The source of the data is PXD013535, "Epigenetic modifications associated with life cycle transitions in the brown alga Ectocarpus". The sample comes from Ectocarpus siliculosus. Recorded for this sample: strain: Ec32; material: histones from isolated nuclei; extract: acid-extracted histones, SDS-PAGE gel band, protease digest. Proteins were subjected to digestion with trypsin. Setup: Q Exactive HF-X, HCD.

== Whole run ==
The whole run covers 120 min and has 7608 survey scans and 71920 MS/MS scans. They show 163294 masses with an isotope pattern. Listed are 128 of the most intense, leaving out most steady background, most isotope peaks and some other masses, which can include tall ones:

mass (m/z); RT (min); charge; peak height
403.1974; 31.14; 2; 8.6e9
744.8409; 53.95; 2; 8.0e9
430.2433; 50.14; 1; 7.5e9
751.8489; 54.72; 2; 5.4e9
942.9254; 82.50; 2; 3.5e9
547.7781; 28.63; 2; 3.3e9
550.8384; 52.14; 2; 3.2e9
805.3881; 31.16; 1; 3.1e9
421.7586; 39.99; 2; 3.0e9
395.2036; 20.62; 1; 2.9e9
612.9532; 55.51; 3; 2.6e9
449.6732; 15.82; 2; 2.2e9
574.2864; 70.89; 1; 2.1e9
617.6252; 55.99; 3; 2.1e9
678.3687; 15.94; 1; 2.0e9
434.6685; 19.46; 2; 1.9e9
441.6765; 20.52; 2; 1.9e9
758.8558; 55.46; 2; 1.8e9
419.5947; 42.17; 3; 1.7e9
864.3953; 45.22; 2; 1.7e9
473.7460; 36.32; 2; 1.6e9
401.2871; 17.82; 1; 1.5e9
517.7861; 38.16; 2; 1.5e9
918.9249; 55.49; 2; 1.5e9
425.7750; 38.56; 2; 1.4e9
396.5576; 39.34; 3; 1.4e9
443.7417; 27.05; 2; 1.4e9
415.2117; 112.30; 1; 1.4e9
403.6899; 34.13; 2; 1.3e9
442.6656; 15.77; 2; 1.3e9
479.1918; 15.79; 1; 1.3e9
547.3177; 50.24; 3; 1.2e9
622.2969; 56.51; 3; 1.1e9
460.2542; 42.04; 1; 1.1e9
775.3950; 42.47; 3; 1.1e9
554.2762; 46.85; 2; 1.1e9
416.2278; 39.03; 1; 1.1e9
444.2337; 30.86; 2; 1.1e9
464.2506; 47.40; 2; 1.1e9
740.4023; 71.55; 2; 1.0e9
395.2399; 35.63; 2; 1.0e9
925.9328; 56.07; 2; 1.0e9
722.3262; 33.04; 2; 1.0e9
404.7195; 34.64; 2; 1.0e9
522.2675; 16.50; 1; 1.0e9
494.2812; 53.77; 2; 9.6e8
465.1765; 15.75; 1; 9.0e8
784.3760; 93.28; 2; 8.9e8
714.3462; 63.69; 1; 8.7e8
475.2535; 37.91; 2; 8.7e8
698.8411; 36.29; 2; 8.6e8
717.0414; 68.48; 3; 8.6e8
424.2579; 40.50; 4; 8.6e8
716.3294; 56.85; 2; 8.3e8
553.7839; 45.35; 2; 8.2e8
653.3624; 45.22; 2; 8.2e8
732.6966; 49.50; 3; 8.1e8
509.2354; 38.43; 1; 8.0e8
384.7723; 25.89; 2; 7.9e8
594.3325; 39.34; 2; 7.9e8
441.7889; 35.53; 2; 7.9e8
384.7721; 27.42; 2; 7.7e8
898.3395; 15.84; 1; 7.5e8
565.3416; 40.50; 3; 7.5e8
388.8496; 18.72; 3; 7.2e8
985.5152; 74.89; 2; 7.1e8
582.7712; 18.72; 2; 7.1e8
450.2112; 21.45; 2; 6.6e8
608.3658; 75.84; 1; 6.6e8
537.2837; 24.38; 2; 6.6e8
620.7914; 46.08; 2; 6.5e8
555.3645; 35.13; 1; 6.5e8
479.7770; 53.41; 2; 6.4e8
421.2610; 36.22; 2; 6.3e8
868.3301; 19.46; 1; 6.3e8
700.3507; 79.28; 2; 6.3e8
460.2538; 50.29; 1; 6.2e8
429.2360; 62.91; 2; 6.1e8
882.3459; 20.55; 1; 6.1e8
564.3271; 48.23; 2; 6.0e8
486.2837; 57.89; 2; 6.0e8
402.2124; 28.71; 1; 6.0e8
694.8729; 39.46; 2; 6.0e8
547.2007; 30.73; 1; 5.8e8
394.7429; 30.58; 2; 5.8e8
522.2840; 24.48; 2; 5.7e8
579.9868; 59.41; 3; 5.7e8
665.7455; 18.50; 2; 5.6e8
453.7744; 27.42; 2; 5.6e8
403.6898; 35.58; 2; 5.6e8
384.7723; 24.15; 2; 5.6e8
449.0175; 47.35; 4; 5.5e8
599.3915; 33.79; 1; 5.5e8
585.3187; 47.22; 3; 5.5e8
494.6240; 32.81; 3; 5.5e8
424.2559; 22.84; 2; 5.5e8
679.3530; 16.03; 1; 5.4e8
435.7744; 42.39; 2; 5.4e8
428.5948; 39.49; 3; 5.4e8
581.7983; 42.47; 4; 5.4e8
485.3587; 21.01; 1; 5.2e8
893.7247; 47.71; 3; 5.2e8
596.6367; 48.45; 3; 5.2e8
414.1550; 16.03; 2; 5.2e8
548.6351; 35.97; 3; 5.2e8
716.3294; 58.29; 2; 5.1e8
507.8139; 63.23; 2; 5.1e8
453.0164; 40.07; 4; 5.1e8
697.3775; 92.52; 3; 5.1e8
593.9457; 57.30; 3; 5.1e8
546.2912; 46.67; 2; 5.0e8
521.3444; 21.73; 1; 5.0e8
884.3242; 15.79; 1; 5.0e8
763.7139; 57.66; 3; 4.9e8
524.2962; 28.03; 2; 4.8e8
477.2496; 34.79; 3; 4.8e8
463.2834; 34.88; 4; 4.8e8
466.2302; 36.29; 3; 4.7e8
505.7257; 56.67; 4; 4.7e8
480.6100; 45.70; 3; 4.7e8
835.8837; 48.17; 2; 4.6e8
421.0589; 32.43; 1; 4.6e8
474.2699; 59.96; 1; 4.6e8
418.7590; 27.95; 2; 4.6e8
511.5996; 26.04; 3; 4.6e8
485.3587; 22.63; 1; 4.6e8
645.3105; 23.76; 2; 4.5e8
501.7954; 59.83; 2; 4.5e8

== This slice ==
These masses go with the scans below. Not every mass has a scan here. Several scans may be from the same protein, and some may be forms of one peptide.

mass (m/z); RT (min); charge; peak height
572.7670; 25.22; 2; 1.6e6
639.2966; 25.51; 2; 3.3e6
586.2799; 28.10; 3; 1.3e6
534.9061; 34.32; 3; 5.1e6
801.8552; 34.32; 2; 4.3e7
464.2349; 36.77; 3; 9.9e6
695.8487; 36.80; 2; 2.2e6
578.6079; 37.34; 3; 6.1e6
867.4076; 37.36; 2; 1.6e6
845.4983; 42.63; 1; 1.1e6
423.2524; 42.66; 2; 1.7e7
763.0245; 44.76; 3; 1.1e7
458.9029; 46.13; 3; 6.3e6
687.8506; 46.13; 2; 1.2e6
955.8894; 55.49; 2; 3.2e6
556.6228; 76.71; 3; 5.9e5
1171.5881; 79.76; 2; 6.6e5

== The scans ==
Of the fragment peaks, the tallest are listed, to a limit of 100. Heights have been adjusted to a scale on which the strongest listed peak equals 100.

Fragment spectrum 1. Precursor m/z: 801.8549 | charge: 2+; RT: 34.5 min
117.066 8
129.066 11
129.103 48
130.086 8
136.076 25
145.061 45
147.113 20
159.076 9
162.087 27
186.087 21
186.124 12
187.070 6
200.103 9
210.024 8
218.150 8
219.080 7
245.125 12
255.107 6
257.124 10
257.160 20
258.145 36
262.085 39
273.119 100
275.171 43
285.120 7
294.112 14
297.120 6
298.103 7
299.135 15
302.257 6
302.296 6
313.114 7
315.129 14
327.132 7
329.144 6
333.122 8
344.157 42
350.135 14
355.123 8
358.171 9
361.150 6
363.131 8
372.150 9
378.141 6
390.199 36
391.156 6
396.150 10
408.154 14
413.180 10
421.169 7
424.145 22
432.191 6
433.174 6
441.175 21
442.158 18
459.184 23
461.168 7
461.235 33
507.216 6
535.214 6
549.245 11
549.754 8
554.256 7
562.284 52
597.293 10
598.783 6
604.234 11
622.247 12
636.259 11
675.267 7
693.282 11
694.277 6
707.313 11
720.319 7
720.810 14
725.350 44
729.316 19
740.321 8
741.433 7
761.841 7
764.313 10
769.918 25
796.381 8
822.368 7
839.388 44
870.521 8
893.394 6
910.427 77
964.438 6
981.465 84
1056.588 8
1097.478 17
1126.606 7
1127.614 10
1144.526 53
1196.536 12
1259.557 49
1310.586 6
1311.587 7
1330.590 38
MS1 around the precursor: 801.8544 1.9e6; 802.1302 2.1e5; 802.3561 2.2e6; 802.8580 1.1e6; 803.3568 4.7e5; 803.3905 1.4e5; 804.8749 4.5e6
Identified fragments: 117.066: a(2)+ | 129.103: y(1)-H2O+ | 130.086: y(1)-NH3+ | 136.076: immonium Y | 145.061: b(2)+ | 147.113: y(1)+ | 159.076: internal AD-CO | 186.087: internal GQ | 187.070: internal AD | 200.103: internal QA | 245.125: a(3)+ | 255.107: b(3)-H2O+ | 257.124: internal GQA | 257.160: y(2)-H2O+ | 258.145: y(2)-NH3+ | 273.119: b(3)+ | 275.171: y(2)+ | 315.129: internal QAD | 327.132: b(4)-NH3+ | 344.157: b(4)+ | 350.135: internal ADY | 372.150: internal GQAD | 390.199: y(3)+ | 421.169: internal ADYA | 441.175: b(5)-H2O+ | 442.158: b(5)-NH3+ | 459.184: b(5)+ | 461.235: y(4)+ | 562.284: y(5)+ | 604.234: b(6)-H2O+ | 622.247: b(6)+ | 675.267: b(7)-H2O+ | 693.282: b(7)+ | 725.350: y(6)+ | 822.368: y(7)-NH3+ | 839.388: y(7)+ | 893.394: y(8)-NH3+ | 910.427: y(8)+ | 964.438: y(9)-NH3+ | 981.465: y(9)+ | 1144.526: y(10)+ | 1259.557: y(11)+ | 1330.590: y(12)+
Putative peptide: SGQADYAANYTADQK
Match probability: 0.99
Protein: Similar to Uncharacterized protein conserved in bacteria with a cystatin-like fold (Esi_0015_0187, D8LFP0)

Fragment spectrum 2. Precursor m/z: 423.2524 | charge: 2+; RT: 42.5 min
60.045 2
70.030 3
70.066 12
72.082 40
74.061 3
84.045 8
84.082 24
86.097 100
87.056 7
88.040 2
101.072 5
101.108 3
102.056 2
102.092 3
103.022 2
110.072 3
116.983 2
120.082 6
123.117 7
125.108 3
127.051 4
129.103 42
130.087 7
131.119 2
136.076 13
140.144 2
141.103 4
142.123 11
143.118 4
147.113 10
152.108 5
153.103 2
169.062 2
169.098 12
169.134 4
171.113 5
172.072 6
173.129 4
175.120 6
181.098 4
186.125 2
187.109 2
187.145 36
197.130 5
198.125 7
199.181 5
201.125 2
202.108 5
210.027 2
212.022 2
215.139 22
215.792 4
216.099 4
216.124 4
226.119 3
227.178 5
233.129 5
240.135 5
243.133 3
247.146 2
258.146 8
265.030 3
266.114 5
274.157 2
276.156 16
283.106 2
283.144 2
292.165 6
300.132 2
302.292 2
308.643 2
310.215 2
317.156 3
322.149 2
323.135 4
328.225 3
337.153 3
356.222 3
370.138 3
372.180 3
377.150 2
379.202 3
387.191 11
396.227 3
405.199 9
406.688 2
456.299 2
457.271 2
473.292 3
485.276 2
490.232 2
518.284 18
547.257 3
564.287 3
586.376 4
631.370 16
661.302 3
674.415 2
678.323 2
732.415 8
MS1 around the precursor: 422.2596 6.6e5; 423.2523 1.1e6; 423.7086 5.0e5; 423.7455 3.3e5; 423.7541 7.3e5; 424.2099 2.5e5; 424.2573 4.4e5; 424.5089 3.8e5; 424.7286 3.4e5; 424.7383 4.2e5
Identified fragments: 74.061: immonium T | 84.045: immonium E-H2O | 84.082: immonium K-NH3 | 86.097: immonium L/I | 101.108: immonium K | 102.056: immonium E | 129.103: y(1)-H2O+ | 130.087: y(1)-NH3+ | 147.113: y(1)+ | 187.145: a(2)+ | 197.130: b(2)-H2O+ | 215.139: b(2)+ | 258.146: y(2)-H2O+ | 276.156: y(2)+ | 310.215: b(3)-H2O+ | 328.225: b(3)+ | 356.222: internal ILE | 372.180: internal LEE | 387.191: y(3)-H2O+ | 405.199: y(3)+ | 457.271: internal TILE | 518.284: y(4)+ | 631.370: y(5)+ | 732.415: y(6)+
Putative peptide: LTILEEK
Match probability: 0.99
Protein: 40S ribosomal protein S4 (Esi_0162_0045, D7FLZ5)

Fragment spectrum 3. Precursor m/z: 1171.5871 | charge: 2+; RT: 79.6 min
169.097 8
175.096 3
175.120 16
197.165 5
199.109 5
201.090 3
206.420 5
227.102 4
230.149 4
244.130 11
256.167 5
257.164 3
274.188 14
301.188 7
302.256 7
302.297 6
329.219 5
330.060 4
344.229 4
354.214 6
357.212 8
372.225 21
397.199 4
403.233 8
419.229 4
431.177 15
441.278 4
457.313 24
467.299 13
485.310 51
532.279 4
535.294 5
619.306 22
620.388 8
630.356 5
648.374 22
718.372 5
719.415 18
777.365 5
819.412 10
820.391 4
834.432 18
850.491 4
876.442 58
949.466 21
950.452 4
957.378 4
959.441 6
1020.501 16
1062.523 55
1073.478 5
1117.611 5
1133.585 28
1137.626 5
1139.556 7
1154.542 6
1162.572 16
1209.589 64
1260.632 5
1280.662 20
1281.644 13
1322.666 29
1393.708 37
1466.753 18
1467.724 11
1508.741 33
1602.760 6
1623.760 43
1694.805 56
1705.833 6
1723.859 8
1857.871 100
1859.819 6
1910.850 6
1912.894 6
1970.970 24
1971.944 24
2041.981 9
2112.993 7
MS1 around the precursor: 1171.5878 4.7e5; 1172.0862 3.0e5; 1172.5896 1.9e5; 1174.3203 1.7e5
Identified fragments: 175.120: y(1)+ | 230.149: b(2)+ | 244.130: internal TAA | 256.167: internal AAI | 257.164: y(2)-NH3+ | 274.188: y(2)+ | 301.188: b(3)+ | 344.229: a(4)+ | 354.214: b(4)-H2O+ | 357.212: internal TAAI | 372.225: b(4)+ | 403.233: y(3)+ | 419.229: internal AAIY | 457.313: a(5)+ | 467.299: b(5)-H2O+ | 485.310: b(5)+ | 532.279: y(4)+ | 619.306: y(5)+ | 630.356: b(6)-H2O+ | 648.374: b(6)+ | 718.372: y(6)+ | 719.415: b(7)+ | 819.412: y(7)+ | 834.432: b(8)+ | 876.442: y(8)+ | 949.466: b(9)+ | 1020.501: b(10)+ | 1062.523: y(9)+ | 1133.585: b(11)+ | 1162.572: prec-H2O++ | 1209.589: y(10)+ | 1280.662: b(12)+ | 1322.666: y(11)+ | 1393.708: y(12)+ | 1466.753: b(13)+ | 1508.741: y(13)+ | 1623.760: y(14)+ | 1694.805: y(15)+ | 1705.833: b(16)-H2O+ | 1723.859: b(16)+ | 1857.871: y(16)+ | 1970.970: y(17)+ | 2041.981: y(18)+ | 2112.993: y(19)+
Putative peptide: KTAAIYADDALFWGTVSEEVR
Match probability: 0.99
Protein: Similar to Uncharacterized protein conserved in bacteria with a cystatin-like fold (Esi_0015_0187, D8LFP0)

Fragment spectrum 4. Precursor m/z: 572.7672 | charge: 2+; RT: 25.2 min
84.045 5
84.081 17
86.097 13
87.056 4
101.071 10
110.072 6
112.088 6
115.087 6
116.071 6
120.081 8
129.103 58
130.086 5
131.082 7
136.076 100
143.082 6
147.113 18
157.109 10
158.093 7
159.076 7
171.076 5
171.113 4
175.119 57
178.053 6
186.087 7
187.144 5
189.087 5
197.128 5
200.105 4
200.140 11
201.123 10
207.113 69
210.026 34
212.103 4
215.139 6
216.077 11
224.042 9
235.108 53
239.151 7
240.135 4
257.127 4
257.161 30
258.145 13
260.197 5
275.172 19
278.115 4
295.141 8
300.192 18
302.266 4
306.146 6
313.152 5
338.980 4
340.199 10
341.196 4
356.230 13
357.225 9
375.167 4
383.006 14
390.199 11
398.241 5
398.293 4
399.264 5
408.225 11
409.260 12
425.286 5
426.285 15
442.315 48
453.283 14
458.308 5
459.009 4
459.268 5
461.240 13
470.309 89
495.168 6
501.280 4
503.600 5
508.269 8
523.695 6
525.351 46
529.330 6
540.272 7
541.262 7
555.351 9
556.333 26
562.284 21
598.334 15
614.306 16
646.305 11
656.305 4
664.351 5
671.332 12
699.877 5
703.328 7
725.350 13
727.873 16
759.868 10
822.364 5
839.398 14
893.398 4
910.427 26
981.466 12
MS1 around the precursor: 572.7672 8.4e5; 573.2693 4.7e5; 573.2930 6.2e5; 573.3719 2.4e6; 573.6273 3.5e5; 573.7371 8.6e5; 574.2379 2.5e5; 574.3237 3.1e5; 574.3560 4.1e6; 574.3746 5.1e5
Relative to scan 1, the neutral mass is about 458.18 Da lighter. Shared peaks include scan 1's y(2)+, y(3)+, y(4)+, y(5)+, y(6)+, y(7)+, y(8)+ and y(9)+. Moved by the same mass: that scan's b(7)+ to 235.108 (b(2)+ here).
Identified fragments: 84.045: immonium Q-NH3 | 84.081: immonium K-NH3 | 87.056: immonium N | 101.071: immonium Q | 129.103: y(1)-H2O+ | 130.086: y(1)-NH3+ | 136.076: immonium Y | 147.113: y(1)+ | 207.113: a(2)+ | 235.108: b(2)+ | 257.127: internal AAN | 257.161: y(2)-H2O+ | 258.145: y(2)-NH3+ | 275.172: y(2)+ | 306.146: b(3)+ | 390.199: y(3)+ | 461.240: y(4)+ | 562.284: y(5)+ | 725.350: y(6)+ | 822.364: y(7)-NH3+ | 839.398: y(7)+ | 893.398: y(8)-NH3+ | 910.427: y(8)+ | 981.466: y(9)+
Putative peptide: YAANYTADQK
Match probability: 0.99
Protein: Similar to Uncharacterized protein conserved in bacteria with a cystatin-like fold (Esi_0015_0187, D8LFP0)

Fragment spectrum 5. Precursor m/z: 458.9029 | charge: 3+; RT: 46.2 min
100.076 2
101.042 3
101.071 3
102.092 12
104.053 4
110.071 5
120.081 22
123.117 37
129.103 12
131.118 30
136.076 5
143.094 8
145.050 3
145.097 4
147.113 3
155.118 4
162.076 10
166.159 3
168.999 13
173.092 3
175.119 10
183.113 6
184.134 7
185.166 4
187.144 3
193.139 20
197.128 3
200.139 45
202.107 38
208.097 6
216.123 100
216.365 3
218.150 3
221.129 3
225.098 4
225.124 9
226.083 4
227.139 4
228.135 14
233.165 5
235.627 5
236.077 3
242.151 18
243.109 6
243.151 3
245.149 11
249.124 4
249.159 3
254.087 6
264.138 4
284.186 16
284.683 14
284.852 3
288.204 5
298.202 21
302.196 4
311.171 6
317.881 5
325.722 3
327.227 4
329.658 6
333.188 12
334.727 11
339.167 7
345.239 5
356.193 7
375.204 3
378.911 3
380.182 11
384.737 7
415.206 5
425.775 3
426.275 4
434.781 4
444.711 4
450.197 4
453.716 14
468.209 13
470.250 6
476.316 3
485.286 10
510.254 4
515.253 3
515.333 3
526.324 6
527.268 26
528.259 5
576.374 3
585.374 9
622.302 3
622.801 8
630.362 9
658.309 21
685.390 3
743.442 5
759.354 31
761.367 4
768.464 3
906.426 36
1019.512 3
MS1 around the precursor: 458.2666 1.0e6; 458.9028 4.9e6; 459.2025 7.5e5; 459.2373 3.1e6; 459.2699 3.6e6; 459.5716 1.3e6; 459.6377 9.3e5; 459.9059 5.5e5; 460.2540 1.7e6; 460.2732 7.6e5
Identified fragments: 101.071: immonium Q | 104.053: immonium M | 110.071: immonium H | 120.081: immonium F | 175.119: y(1)+ | 225.124: b(2)-NH3+ | 235.627: y(4)++ | 242.151: b(2)+ | 264.138: y(5)++ | 329.658: y(6)++ | 333.188: y(3)+ | 339.167: b(3)-NH3+ | 356.193: b(3)+ | 375.204: internal NIF | 380.182: y(7)++ | 444.711: y(8)-H2O++ | 453.716: y(8)++ | 470.250: y(4)+ | 510.254: y(9)++ | 527.268: y(5)+ | 622.302: y(11)-H2O++ | 622.801: y(11)-NH3++ | 658.309: y(6)+ | 759.354: y(7)+ | 906.426: y(8)+ | 1019.512: y(9)+
Putative peptide: LQNIFTMGHGTR
Match probability: 0.99
Protein: 40S ribosomal protein S4 (Esi_0162_0045, D7FLZ5)

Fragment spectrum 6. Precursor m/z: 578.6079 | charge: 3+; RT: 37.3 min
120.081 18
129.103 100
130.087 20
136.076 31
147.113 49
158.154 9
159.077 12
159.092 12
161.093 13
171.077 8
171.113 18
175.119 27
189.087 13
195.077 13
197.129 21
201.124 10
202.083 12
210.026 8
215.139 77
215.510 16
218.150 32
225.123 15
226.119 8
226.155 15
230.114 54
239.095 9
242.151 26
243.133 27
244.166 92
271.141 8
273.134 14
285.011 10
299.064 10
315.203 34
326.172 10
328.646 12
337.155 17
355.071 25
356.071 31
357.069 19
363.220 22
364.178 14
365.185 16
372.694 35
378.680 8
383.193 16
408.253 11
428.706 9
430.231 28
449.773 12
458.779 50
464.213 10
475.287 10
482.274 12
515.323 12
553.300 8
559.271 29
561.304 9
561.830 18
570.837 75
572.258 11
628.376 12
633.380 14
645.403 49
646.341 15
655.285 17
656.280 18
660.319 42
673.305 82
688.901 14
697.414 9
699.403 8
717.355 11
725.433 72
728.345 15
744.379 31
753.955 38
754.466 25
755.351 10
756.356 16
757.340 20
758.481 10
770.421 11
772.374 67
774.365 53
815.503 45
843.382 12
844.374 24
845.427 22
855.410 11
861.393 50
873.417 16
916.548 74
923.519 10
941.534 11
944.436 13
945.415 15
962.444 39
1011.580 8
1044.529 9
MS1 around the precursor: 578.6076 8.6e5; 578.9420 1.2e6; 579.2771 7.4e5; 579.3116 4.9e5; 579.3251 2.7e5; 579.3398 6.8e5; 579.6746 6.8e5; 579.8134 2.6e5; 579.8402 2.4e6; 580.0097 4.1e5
Identified fragments: 129.103: y(1)-H2O+ | 130.087: y(1)-NH3+ | 147.113: y(1)+ | 159.092: immonium W | 226.155: y(2)-H2O+ | 244.166: y(2)+ | 273.134: a(2)+ | 315.203: y(3)+ | 328.646: b(5)-NH3++ | 337.155: b(5)++ | 378.680: y(7)-H2O++ | 428.706: b(7)-NH3++ | 430.231: y(4)+ | 559.271: y(5)+ | 572.258: b(4)+ | 656.280: b(5)-NH3+ | 660.319: y(6)+ | 673.305: b(5)+ | 717.355: y(13)++ | 744.379: a(6)+ | 755.351: b(6)-NH3+ | 756.356: y(7)-H2O+ | 757.340: y(7)-NH3+ | 772.374: b(6)+ | 774.365: y(7)+ | 843.382: y(8)-H2O+ | 844.374: y(8)-NH3+ | 845.427: a(7)+ | 855.410: b(7)-H2O+ | 861.393: y(8)+ | 873.417: b(7)+ | 944.436: y(9)-H2O+ | 945.415: y(9)-NH3+ | 962.444: y(9)+
Putative peptide: NWRDTVTSNTEDAPK
Match probability: 0.99
Protein: a variant or close relative of Similar to Uncharacterized protein conserved in bacteria with a cystatin-like fold (Esi_0015_0187, D8LFP0)

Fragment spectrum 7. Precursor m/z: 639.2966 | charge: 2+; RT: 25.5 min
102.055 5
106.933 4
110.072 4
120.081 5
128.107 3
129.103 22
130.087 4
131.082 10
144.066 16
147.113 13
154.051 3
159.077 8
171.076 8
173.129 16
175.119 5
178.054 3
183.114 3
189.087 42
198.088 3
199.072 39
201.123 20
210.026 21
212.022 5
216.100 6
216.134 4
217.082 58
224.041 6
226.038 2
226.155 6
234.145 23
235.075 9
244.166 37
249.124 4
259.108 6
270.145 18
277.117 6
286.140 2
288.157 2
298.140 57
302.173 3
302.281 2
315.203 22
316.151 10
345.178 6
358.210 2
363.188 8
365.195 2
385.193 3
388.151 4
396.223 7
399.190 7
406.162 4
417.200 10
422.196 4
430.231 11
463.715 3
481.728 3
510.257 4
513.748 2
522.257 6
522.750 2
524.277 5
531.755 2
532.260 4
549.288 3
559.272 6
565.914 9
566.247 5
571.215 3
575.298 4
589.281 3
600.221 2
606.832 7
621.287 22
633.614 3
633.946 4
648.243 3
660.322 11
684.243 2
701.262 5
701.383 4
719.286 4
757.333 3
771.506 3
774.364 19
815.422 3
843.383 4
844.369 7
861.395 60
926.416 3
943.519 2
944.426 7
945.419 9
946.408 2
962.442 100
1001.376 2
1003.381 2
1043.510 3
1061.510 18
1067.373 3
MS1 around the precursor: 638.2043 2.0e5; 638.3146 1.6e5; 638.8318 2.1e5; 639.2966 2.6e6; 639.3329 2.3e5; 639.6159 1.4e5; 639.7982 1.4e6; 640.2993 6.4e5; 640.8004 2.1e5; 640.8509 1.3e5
Compared with scan 6, the neutral mass is about 456.22 Da lighter. Shared peaks include that scan's y(2)+, y(3)+, y(4)+, y(5)+, y(6)+, y(7)+, y(8)+ and y(9)+. Moved by the same mass: that scan's b(5)+ to 217.082 (b(2)+ here), b(6)+ to 316.151 (b(3)+ here), b(7)+ to 417.200 (b(4)+ here).
Identified fragments: 102.055: immonium E | 129.103: y(1)-H2O+ | 130.087: y(1)-NH3+ | 147.113: y(1)+ | 173.129: internal TV-CO | 183.114: internal TV-H2O | 189.087: a(2)+ | 198.088: internal NT-H2O | 199.072: b(2)-H2O+ | 201.123: internal TV | 216.100: internal NT | 217.082: b(2)+ | 226.155: y(2)-H2O+ | 244.166: y(2)+ | 288.157: a(3)+ | 298.140: b(3)-H2O+ | 302.173: internal TVT | 315.203: y(3)+ | 316.151: b(3)+ | 399.190: b(4)-H2O+ | 417.200: b(4)+ | 422.196: y(8)-H2O++ | 430.231: y(4)+ | 481.728: y(9)++ | 522.257: y(10)-H2O++ | 522.750: y(10)-NH3++ | 559.272: y(5)+ | 660.322: y(6)+ | 757.333: y(7)-NH3+ | 774.364: y(7)+ | 843.383: y(8)-H2O+ | 844.369: y(8)-NH3+ | 861.395: y(8)+ | 944.426: y(9)-H2O+ | 945.419: y(9)-NH3+ | 962.442: y(9)+ | 1043.510: y(10)-H2O+ | 1061.510: y(10)+
Putative peptide: DTVTSNTEDAPK
Match probability: 0.99
Protein: a variant or close relative of Similar to Uncharacterized protein conserved in bacteria with a cystatin-like fold (Esi_0015_0187, D8LFP0)

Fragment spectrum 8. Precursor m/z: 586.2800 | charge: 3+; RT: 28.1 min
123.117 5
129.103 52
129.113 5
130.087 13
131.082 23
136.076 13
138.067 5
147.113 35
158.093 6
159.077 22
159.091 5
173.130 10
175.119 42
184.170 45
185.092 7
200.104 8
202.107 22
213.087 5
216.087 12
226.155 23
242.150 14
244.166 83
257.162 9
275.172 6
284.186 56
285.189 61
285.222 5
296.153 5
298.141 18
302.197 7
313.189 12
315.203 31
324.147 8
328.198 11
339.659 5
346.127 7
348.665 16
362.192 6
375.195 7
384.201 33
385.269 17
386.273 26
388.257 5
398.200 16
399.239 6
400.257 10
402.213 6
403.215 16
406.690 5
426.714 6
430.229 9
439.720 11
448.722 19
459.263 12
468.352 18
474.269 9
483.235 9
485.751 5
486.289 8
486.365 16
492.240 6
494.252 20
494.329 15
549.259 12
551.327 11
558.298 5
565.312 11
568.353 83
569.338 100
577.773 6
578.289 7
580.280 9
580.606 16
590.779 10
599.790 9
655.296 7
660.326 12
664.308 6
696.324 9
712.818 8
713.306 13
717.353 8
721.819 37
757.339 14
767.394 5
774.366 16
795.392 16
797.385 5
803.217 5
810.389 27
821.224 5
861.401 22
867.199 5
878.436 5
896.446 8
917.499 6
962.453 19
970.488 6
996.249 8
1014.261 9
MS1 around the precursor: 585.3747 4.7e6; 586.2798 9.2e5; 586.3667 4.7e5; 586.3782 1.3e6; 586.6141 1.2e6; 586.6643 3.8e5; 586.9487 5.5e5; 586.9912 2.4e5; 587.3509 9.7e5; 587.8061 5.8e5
Compared with scan 7, this peptide measures about 479.24 Da heavier. Shared peaks include that scan's y(1)+, y(2)+, y(3)+, y(4)+, y(6)+, y(7)+, y(8)+ and y(9)+. Moved by the same mass: scan 7's b(2)+ to 696.324 (b(5)+ here), b(3)+ to 795.392 (b(6)+ here), b(4)+ to 896.446 (b(7)+ here).
Identified fragments: 129.103: y(1)-H2O+ | 129.113: immonium R | 130.087: y(1)-NH3+ | 147.113: y(1)+ | 159.091: immonium W | 226.155: y(2)-H2O+ | 244.166: y(2)+ | 296.153: a(2)+ | 298.141: b(4)++ | 315.203: y(3)+ | 324.147: b(2)+ | 339.659: b(5)-H2O++ | 346.127: internal TED | 348.665: b(5)++ | 398.200: b(6)++ | 430.229: y(4)+ | 439.720: b(7)-H2O++ | 448.722: b(7)++ | 483.235: b(8)-H2O++ | 492.240: b(8)++ | 549.259: b(9)++ | 580.280: prec-H2O+++ | 580.606: prec-NH3+++ | 590.779: b(10)-H2O++ | 599.790: b(10)++ | 655.296: b(11)-H2O++ | 660.326: y(6)+ | 664.308: b(11)++ | 696.324: b(5)+ | 712.818: b(12)-H2O++ | 713.306: b(12)-NH3++ | 717.353: y(13)++ | 721.819: b(12)++ | 757.339: b(13)++ | 767.394: a(6)+ | 774.366: y(7)+ | 795.392: b(6)+ | 810.389: y(14)++ | 861.401: y(8)+ | 878.436: b(7)-H2O+ | 896.446: b(7)+ | 962.453: y(9)+
Putative peptide: HWRDTVTSNTEDAPK
Match probability: 0.99
Protein: a variant or close relative of Similar to Uncharacterized protein conserved in bacteria with a cystatin-like fold (Esi_0015_0187, D8LFP0)

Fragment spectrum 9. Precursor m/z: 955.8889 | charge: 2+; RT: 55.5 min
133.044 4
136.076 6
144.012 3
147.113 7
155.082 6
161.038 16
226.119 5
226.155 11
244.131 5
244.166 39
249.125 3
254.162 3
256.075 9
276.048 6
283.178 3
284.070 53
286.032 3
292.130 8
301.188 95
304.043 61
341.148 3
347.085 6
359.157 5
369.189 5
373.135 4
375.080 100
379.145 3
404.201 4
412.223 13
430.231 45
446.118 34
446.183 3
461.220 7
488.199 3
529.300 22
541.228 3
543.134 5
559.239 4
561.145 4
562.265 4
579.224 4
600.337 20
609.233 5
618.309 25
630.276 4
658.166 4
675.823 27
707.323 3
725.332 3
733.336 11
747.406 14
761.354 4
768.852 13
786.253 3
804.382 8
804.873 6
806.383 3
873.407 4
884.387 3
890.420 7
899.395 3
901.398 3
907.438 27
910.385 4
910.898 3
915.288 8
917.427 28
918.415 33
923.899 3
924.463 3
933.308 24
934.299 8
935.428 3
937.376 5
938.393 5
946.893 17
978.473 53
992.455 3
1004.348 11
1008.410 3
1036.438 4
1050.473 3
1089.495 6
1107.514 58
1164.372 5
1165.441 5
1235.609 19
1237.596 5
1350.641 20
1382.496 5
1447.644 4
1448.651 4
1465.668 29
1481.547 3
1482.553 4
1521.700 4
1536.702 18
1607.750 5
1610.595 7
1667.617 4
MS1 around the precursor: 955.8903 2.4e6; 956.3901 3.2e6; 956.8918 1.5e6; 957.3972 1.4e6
Identified fragments: -
Putative peptide: no peptide assigned

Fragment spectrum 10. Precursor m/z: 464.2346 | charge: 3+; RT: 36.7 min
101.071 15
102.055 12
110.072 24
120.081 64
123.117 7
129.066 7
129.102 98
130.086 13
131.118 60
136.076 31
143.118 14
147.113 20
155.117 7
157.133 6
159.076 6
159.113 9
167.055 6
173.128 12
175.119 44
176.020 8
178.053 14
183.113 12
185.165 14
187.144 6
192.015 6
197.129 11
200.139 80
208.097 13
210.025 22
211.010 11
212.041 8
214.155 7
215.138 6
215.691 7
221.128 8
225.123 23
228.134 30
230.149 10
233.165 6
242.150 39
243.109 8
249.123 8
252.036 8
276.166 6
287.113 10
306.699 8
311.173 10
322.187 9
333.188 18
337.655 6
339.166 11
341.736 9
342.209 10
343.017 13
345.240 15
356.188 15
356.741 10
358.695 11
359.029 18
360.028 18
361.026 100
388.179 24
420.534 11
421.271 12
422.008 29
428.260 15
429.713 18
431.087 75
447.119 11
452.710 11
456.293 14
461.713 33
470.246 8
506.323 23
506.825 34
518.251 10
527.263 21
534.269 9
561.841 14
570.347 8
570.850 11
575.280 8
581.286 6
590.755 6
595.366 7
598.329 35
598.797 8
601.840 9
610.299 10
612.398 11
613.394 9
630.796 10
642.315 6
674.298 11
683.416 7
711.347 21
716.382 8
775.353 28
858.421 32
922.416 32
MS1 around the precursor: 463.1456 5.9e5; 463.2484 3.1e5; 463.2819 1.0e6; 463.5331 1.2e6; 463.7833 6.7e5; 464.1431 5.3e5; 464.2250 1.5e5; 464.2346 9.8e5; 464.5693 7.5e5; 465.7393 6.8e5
Compared with scan 5, the neutral mass is about 16.00 Da heavier. Recurring here: that scan's b(2)+, b(3)+, y(1)+, y(3)+, y(4)+ and y(5)+. Moved by the same mass, divided by the ion's charge: that scan's y(6)+ to 674.298, y(6)++ to 337.655, y(7)+ to 775.353, y(7)++ to 388.179, y(8)+ to 922.416.
Identified fragments: 101.071: immonium Q | 110.072: immonium H | 120.081: immonium F | 175.119: y(1)+ | 214.155: a(2)+ | 225.123: b(2)-NH3+ | 242.150: b(2)+ | 276.166: y(2)+ | 333.188: y(3)+ | 337.655: y(6)++ | 339.166: b(3)-NH3+ | 356.188: b(3)+ | 388.179: y(7)++ | 429.713: y(8)-CH4SO++ | 452.710: y(8)-H2O++ | 461.713: y(8)++ | 470.246: y(4)+ | 518.251: y(9)++ | 527.263: y(5)+ | 575.280: y(10)++ | 598.329: b(5)-H2O+ | 630.796: y(11)-NH3++ | 674.298: y(6)+ | 711.347: y(7)-CH4SO+ | 775.353: y(7)+ | 858.421: y(8)-CH4SO+ | 922.416: y(8)+
Putative peptide: LQNIFTM(ox)GHGTR
Match probability: 0.99
Protein: 40S ribosomal protein S4 (Esi_0162_0045, D7FLZ5)

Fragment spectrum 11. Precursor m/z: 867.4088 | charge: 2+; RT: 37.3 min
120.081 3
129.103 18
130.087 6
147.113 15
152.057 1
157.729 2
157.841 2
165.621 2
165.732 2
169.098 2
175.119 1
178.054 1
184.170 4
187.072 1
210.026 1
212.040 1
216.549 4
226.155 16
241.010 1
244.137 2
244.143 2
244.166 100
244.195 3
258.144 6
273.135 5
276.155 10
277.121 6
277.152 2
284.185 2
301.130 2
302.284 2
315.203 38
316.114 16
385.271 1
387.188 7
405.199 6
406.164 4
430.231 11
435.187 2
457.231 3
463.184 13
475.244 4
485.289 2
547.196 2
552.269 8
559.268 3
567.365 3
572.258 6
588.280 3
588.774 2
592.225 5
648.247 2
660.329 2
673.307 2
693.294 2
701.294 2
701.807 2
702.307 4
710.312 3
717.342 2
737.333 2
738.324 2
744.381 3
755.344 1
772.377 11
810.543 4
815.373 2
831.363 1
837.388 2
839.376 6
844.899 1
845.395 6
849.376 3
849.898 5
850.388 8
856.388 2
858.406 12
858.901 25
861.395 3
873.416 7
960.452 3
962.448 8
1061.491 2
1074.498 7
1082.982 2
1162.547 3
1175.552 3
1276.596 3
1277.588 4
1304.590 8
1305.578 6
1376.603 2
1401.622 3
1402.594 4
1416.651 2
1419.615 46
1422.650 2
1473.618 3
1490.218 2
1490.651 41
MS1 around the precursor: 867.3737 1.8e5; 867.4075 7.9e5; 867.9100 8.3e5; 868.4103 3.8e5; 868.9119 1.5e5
The same neutral mass as scan 6, in a different charge state and at about the same time. Recurring here: scan 6's y(1)+, y(2)+, y(3)+, y(4)+, y(5)+, y(8)+, y(9)+ and y(13)++.
Identified fragments: 129.103: y(1)-H2O+ | 130.087: y(1)-NH3+ | 147.113: y(1)+ | 169.098: internal AP | 187.072: internal DA | 226.155: y(2)-H2O+ | 244.166: y(2)+ | 273.135: a(2)+ | 301.130: b(2)+ | 315.203: y(3)+ | 316.114: internal EDA | 430.231: y(4)+ | 457.231: b(3)+ | 559.268: y(5)+ | 572.258: b(4)+ | 588.280: b(10)++ | 673.307: b(5)+ | 710.312: b(12)++ | 717.342: y(13)++ | 744.381: a(6)+ | 755.344: b(6)-NH3+ | 772.377: b(6)+ | 856.388: b(7)-NH3+ | 858.406: prec-H2O++ | 858.901: prec-NH3++ | 861.395: y(8)+ | 873.416: b(7)+ | 960.452: b(8)+ | 962.448: y(9)+ | 1074.498: b(9)+ | 1175.552: b(10)+ | 1276.596: a(11)+ | 1277.588: y(12)+ | 1304.590: b(11)+ | 1402.594: b(12)-NH3+ | 1416.651: y(13)-NH3+ | 1419.615: b(12)+ | 1473.618: b(13)-NH3+ | 1490.651: b(13)+
Putative peptide: NWRDTVTSNTEDAPK
Match probability: 0.99
Protein: a variant or close relative of Similar to Uncharacterized protein conserved in bacteria with a cystatin-like fold (Esi_0015_0187, D8LFP0)

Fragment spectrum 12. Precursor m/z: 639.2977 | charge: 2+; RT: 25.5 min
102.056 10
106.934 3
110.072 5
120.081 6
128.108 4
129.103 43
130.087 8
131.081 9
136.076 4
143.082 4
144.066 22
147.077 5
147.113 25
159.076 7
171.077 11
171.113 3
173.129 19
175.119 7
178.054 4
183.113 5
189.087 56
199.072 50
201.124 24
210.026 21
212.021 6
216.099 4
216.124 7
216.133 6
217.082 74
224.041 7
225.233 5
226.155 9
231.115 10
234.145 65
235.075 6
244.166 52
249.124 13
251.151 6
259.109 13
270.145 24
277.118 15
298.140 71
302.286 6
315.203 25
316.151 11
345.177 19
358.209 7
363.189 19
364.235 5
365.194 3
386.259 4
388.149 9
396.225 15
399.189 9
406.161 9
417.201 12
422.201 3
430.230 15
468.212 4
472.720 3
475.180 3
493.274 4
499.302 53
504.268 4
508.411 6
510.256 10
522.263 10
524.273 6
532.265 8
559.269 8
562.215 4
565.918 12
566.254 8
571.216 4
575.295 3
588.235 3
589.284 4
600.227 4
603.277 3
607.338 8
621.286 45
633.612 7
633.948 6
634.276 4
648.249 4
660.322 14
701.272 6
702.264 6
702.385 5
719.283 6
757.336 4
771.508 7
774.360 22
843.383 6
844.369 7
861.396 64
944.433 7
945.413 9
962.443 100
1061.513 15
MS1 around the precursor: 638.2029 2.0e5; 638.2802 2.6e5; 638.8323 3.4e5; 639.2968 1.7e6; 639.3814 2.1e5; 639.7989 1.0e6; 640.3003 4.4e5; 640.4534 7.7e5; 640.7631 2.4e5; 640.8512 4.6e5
The same precursor as scan 7 and at about the same time. Shared peaks include scan 7's y(3)+, y(4)+, y(5)+, y(6)+, y(7)+, y(8)+, y(9)+ and y(10)+.
Identified fragments: 102.056: immonium E | 129.103: y(1)-H2O+ | 130.087: y(1)-NH3+ | 147.113: y(1)+ | 173.129: internal TV-CO | 183.113: internal TV-H2O | 189.087: a(2)+ | 199.072: b(2)-H2O+ | 201.124: internal TV | 216.099: internal NT | 217.082: b(2)+ | 226.155: y(2)-H2O+ | 244.166: y(2)+ | 298.140: b(3)-H2O+ | 315.203: y(3)+ | 316.151: b(3)+ | 399.189: b(4)-H2O+ | 417.201: b(4)+ | 422.201: y(8)-H2O++ | 430.230: y(4)+ | 472.720: y(9)-H2O++ | 559.269: y(5)+ | 660.322: y(6)+ | 757.336: y(7)-NH3+ | 774.360: y(7)+ | 843.383: y(8)-H2O+ | 844.369: y(8)-NH3+ | 861.396: y(8)+ | 944.433: y(9)-H2O+ | 945.413: y(9)-NH3+ | 962.443: y(9)+ | 1061.513: y(10)+
Putative peptide: DTVTSNTEDAPK
Match probability: 0.99
Protein: a variant or close relative of Similar to Uncharacterized protein conserved in bacteria with a cystatin-like fold (Esi_0015_0187, D8LFP0)

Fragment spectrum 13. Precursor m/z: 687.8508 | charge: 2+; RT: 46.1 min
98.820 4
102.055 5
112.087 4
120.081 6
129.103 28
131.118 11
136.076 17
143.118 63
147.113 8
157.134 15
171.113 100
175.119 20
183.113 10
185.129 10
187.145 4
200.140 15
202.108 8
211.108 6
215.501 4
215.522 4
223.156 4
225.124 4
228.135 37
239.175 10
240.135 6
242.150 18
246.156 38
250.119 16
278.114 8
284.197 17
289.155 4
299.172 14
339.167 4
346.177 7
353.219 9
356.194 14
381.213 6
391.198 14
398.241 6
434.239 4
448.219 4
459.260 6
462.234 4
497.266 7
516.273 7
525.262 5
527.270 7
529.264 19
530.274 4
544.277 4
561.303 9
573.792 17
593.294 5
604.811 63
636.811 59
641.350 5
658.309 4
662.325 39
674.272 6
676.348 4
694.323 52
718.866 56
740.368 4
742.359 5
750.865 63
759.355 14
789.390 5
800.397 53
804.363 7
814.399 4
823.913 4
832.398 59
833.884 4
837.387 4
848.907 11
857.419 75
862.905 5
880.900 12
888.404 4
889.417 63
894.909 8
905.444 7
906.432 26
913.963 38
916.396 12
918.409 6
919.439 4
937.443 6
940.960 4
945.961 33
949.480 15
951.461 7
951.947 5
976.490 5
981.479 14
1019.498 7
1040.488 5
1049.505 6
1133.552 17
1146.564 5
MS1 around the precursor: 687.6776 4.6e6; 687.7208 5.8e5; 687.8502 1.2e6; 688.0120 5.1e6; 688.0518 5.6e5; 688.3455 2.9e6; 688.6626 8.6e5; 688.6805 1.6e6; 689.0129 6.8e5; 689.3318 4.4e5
The same neutral mass as scan 5, in a different charge state and at about the same time. The peaks in common include that scan's b(2)+, b(3)+, y(1)+, y(5)+, y(6)+, y(7)+, y(8)+ and y(9)+.
Identified fragments: 112.087: immonium R-NH3 | 120.081: immonium F | 175.119: y(1)+ | 225.124: b(2)-NH3+ | 242.150: b(2)+ | 339.167: b(3)-NH3+ | 356.194: b(3)+ | 527.270: y(5)+ | 658.309: y(6)+ | 759.355: y(7)+ | 888.404: y(8)-H2O+ | 905.444: b(8)+ | 906.432: y(8)+ | 1019.498: y(9)+ | 1133.552: y(10)+
Putative peptide: LQNIFTMGHGTR
Match probability: 0.90
Protein: 40S ribosomal protein S4 (Esi_0162_0045, D7FLZ5)
Likely also present: VALNYLDSQPRPGQM(ox)EAR (3+, m/z 687.68): 171.113: b(2)+ | 246.156: y(2)+ | 284.197: b(3)+ | 398.241: b(4)+ | 561.303: b(5)+ | 804.363: y(7)+

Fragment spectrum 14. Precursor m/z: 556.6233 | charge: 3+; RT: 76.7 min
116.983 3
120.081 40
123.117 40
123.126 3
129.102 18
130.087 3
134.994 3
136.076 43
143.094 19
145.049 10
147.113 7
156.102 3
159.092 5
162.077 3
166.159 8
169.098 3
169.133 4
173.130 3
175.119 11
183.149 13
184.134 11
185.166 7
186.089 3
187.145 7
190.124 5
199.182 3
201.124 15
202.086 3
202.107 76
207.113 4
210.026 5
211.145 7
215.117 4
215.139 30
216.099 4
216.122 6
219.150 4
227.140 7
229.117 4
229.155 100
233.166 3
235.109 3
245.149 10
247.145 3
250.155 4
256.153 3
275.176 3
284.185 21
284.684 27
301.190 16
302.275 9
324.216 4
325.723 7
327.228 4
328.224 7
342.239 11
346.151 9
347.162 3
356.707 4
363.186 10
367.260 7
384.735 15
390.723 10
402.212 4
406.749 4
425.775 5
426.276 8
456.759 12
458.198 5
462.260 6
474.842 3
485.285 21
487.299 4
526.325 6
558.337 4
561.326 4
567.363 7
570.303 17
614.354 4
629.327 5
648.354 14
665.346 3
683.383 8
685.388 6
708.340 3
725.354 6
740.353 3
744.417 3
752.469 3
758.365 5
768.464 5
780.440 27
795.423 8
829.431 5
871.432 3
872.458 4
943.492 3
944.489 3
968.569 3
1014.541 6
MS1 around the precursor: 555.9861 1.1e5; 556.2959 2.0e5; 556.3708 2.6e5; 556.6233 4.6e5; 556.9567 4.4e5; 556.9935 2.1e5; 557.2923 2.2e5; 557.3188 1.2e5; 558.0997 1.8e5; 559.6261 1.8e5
Identified fragments: 120.081: immonium F | 136.076: immonium Y | 175.119: y(1)+ | 216.099: b(2)+ | 390.723: y(6)++ | 458.198: b(4)+ | 570.303: y(4)+ | 683.383: y(5)+ | 725.354: b(7)+ | 780.440: y(6)+ | 1014.541: y(8)+
Putative peptide: NTNQPVAYPIFTFR
Match probability: 0.99
Protein: Cytochrome b559 subunit beta (psbF, D1J7D4)

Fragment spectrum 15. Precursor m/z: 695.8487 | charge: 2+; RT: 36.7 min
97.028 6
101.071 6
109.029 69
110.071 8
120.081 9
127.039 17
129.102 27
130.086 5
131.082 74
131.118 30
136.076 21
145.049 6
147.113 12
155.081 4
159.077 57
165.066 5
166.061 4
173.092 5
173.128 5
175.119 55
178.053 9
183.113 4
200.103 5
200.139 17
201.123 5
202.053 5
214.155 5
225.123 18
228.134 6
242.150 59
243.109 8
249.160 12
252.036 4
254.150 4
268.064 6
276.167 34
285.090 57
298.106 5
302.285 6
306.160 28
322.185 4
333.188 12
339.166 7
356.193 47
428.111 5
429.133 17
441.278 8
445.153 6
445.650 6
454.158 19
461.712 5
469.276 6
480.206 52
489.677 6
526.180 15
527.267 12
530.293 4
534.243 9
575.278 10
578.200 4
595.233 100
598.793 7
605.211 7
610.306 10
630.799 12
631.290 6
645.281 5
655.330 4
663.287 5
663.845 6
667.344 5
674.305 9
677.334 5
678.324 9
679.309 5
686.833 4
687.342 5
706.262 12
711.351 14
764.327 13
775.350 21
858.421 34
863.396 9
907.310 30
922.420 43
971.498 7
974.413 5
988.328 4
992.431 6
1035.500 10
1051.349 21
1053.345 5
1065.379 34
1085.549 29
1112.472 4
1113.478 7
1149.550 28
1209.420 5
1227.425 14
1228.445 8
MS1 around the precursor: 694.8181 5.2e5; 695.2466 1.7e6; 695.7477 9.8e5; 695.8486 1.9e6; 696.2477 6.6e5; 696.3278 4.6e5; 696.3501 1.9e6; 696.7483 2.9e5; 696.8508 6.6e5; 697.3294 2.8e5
The same neutral mass as scan 10, at another charge and at about the same time. Shared peaks include that scan's y(2)+, y(3)+, y(5)+, y(6)+, y(7)+, y(8)+, y(8)++ and y(10)++.
Identified fragments: 101.071: immonium Q | 110.071: immonium H | 120.081: immonium F | 175.119: y(1)+ | 214.155: a(2)+ | 225.123: b(2)-NH3+ | 242.150: b(2)+ | 276.167: y(2)+ | 333.188: y(3)+ | 339.166: b(3)-NH3+ | 356.193: b(3)+ | 461.712: y(8)++ | 469.276: b(4)+ | 527.267: y(5)+ | 575.278: y(10)++ | 610.306: y(6)-CH4SO+ | 630.799: y(11)-NH3++ | 663.845: prec-CH4SO++ | 674.305: y(6)+ | 687.342: prec-NH3++ | 711.351: y(7)-CH4SO+ | 775.350: y(7)+ | 858.421: y(8)-CH4SO+ | 922.420: y(8)+ | 1035.500: y(9)+ | 1085.549: y(10)-CH4SO+ | 1149.550: y(10)+
Putative peptide: LQNIFTM(ox)GHGTR
Match probability: 0.99
Protein: 40S ribosomal protein S4 (Esi_0162_0045, D7FLZ5)

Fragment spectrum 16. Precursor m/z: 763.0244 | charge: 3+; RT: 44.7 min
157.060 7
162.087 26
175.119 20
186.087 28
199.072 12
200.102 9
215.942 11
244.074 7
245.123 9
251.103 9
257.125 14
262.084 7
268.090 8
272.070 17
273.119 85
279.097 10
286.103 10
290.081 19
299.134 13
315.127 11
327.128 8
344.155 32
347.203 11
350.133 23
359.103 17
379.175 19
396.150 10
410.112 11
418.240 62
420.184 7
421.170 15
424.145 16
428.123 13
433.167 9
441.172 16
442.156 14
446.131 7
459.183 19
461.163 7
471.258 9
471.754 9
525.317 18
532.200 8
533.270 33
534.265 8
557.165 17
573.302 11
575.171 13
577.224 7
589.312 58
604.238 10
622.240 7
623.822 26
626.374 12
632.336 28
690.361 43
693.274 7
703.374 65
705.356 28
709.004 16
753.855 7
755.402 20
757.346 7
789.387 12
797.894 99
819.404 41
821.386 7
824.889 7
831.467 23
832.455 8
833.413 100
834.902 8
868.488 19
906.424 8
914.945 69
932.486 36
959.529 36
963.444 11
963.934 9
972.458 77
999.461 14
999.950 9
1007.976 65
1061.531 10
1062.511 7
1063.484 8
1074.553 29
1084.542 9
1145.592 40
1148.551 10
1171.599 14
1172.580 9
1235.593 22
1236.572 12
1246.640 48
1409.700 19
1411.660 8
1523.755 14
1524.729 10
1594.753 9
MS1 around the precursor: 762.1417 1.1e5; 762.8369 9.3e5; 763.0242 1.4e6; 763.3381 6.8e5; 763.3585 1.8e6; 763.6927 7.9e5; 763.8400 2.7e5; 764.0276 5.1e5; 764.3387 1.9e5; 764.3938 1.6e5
Relative to scan 1, this peptide measures about 684.36 Da heavier. The peaks in common include scan 1's b(3)+, b(4)+ and b(5)+. Shifted by that mass: that scan's y(1)+ to 831.467 (y(8)+ here), y(2)+ to 959.529 (y(9)+ here), y(3)+ to 1074.553 (y(10)+ here), y(4)+ to 1145.592 (y(11)+ here), y(5)+ to 1246.640 (y(12)+ here).
Identified fragments: 175.119: y(1)+ | 186.087: internal GQ | 200.102: internal QA | 245.123: a(3)+ | 251.103: internal DY-CO | 257.125: internal GQA | 273.119: b(3)+ | 279.097: internal DY | 315.127: internal QAD | 327.128: b(4)-NH3+ | 344.155: b(4)+ | 347.203: y(3)+ | 350.133: internal ADY | 418.240: y(4)+ | 420.184: internal YAAN | 421.170: internal ADYA | 441.172: b(5)-H2O+ | 442.156: b(5)-NH3+ | 459.183: b(5)+ | 471.258: y(9)-H2O++ | 471.754: y(9)-NH3++ | 533.270: y(5)+ | 573.302: y(11)++ | 604.238: b(6)-H2O+ | 623.822: y(12)++ | 632.336: y(6)+ | 703.374: y(7)+ | 705.356: y(13)++ | 753.855: y(14)-NH3++ | 757.346: prec-NH3+++ | 789.387: y(15)-NH3++ | 797.894: y(15)++ | 831.467: y(8)+ | 833.413: y(16)++ | 906.424: y(17)-NH3++ | 914.945: y(17)++ | 959.529: y(9)+ | 963.444: y(18)-H2O++ | 972.458: y(18)++ | 999.461: y(19)-NH3++ | 1007.976: y(19)++ | 1063.484: y(20)-NH3++ | 1074.553: y(10)+ | 1145.592: y(11)+ | 1246.640: y(12)+ | 1409.700: y(13)+ | 1523.755: y(14)+
Putative peptide: SGQADYAANYTADQKAVDAATR
Match probability: 0.99
Protein: Similar to Uncharacterized protein conserved in bacteria with a cystatin-like fold (Esi_0015_0187, D8LFP0)

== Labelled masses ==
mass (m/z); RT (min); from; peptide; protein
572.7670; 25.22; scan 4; YAANYTADQK; Similar to Uncharacterized protein conserved in bacteria with a cystatin-like fold (D8LFP0)
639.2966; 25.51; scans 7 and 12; DTVTSNTEDAPK; a variant or close relative of Similar to Uncharacterized protein conserved in bacteria with a cystatin-like fold (D8LFP0)
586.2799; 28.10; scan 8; HWRDTVTSNTEDAPK; a variant or close relative of Similar to Uncharacterized protein conserved in bacteria with a cystatin-like fold (D8LFP0)
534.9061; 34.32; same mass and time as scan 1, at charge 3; SGQADYAANYTADQK; Similar to Uncharacterized protein conserved in bacteria with a cystatin-like fold (D8LFP0)
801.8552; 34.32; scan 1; SGQADYAANYTADQK; Similar to Uncharacterized protein conserved in bacteria with a cystatin-like fold (D8LFP0)
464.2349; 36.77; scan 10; LQNIFTM(ox)GHGTR; 40S ribosomal protein S4 (D7FLZ5)
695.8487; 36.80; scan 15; LQNIFTM(ox)GHGTR; 40S ribosomal protein S4 (D7FLZ5)
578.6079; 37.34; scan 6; NWRDTVTSNTEDAPK; a variant or close relative of Similar to Uncharacterized protein conserved in bacteria with a cystatin-like fold (D8LFP0)
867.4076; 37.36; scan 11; NWRDTVTSNTEDAPK; a variant or close relative of Similar to Uncharacterized protein conserved in bacteria with a cystatin-like fold (D8LFP0)
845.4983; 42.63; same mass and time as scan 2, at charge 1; LTILEEK; 40S ribosomal protein S4 (D7FLZ5)
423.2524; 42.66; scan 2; LTILEEK; 40S ribosomal protein S4 (D7FLZ5)
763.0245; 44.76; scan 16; SGQADYAANYTADQKAVDAATR; Similar to Uncharacterized protein conserved in bacteria with a cystatin-like fold (D8LFP0)
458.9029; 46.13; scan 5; LQNIFTMGHGTR; 40S ribosomal protein S4 (D7FLZ5)
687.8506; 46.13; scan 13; LQNIFTMGHGTR; 40S ribosomal protein S4 (D7FLZ5)
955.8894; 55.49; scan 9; unknown; -
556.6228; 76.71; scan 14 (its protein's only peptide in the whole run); NTNQPVAYPIFTFR; psbF (rests on one peptide)
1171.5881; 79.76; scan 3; KTAAIYADDALFWGTVSEEVR; Similar to Uncharacterized protein conserved in bacteria with a cystatin-like fold (D8LFP0)

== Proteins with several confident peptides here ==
- Scans 1, 3, 4, 6, 7, 8, 11, 12 and 16: 7 peptides of Similar to Uncharacterized protein conserved in bacteria with a cystatin-like fold (Esi_0015_0187, D8LFP0) or of its close relatives.
- Scans 2, 5, 10, 13 and 15: 2 peptides of 40S ribosomal protein S4 (Esi_0162_0045, D7FLZ5). These scans cover residues 222-233 and 246-252 of its 262 residues.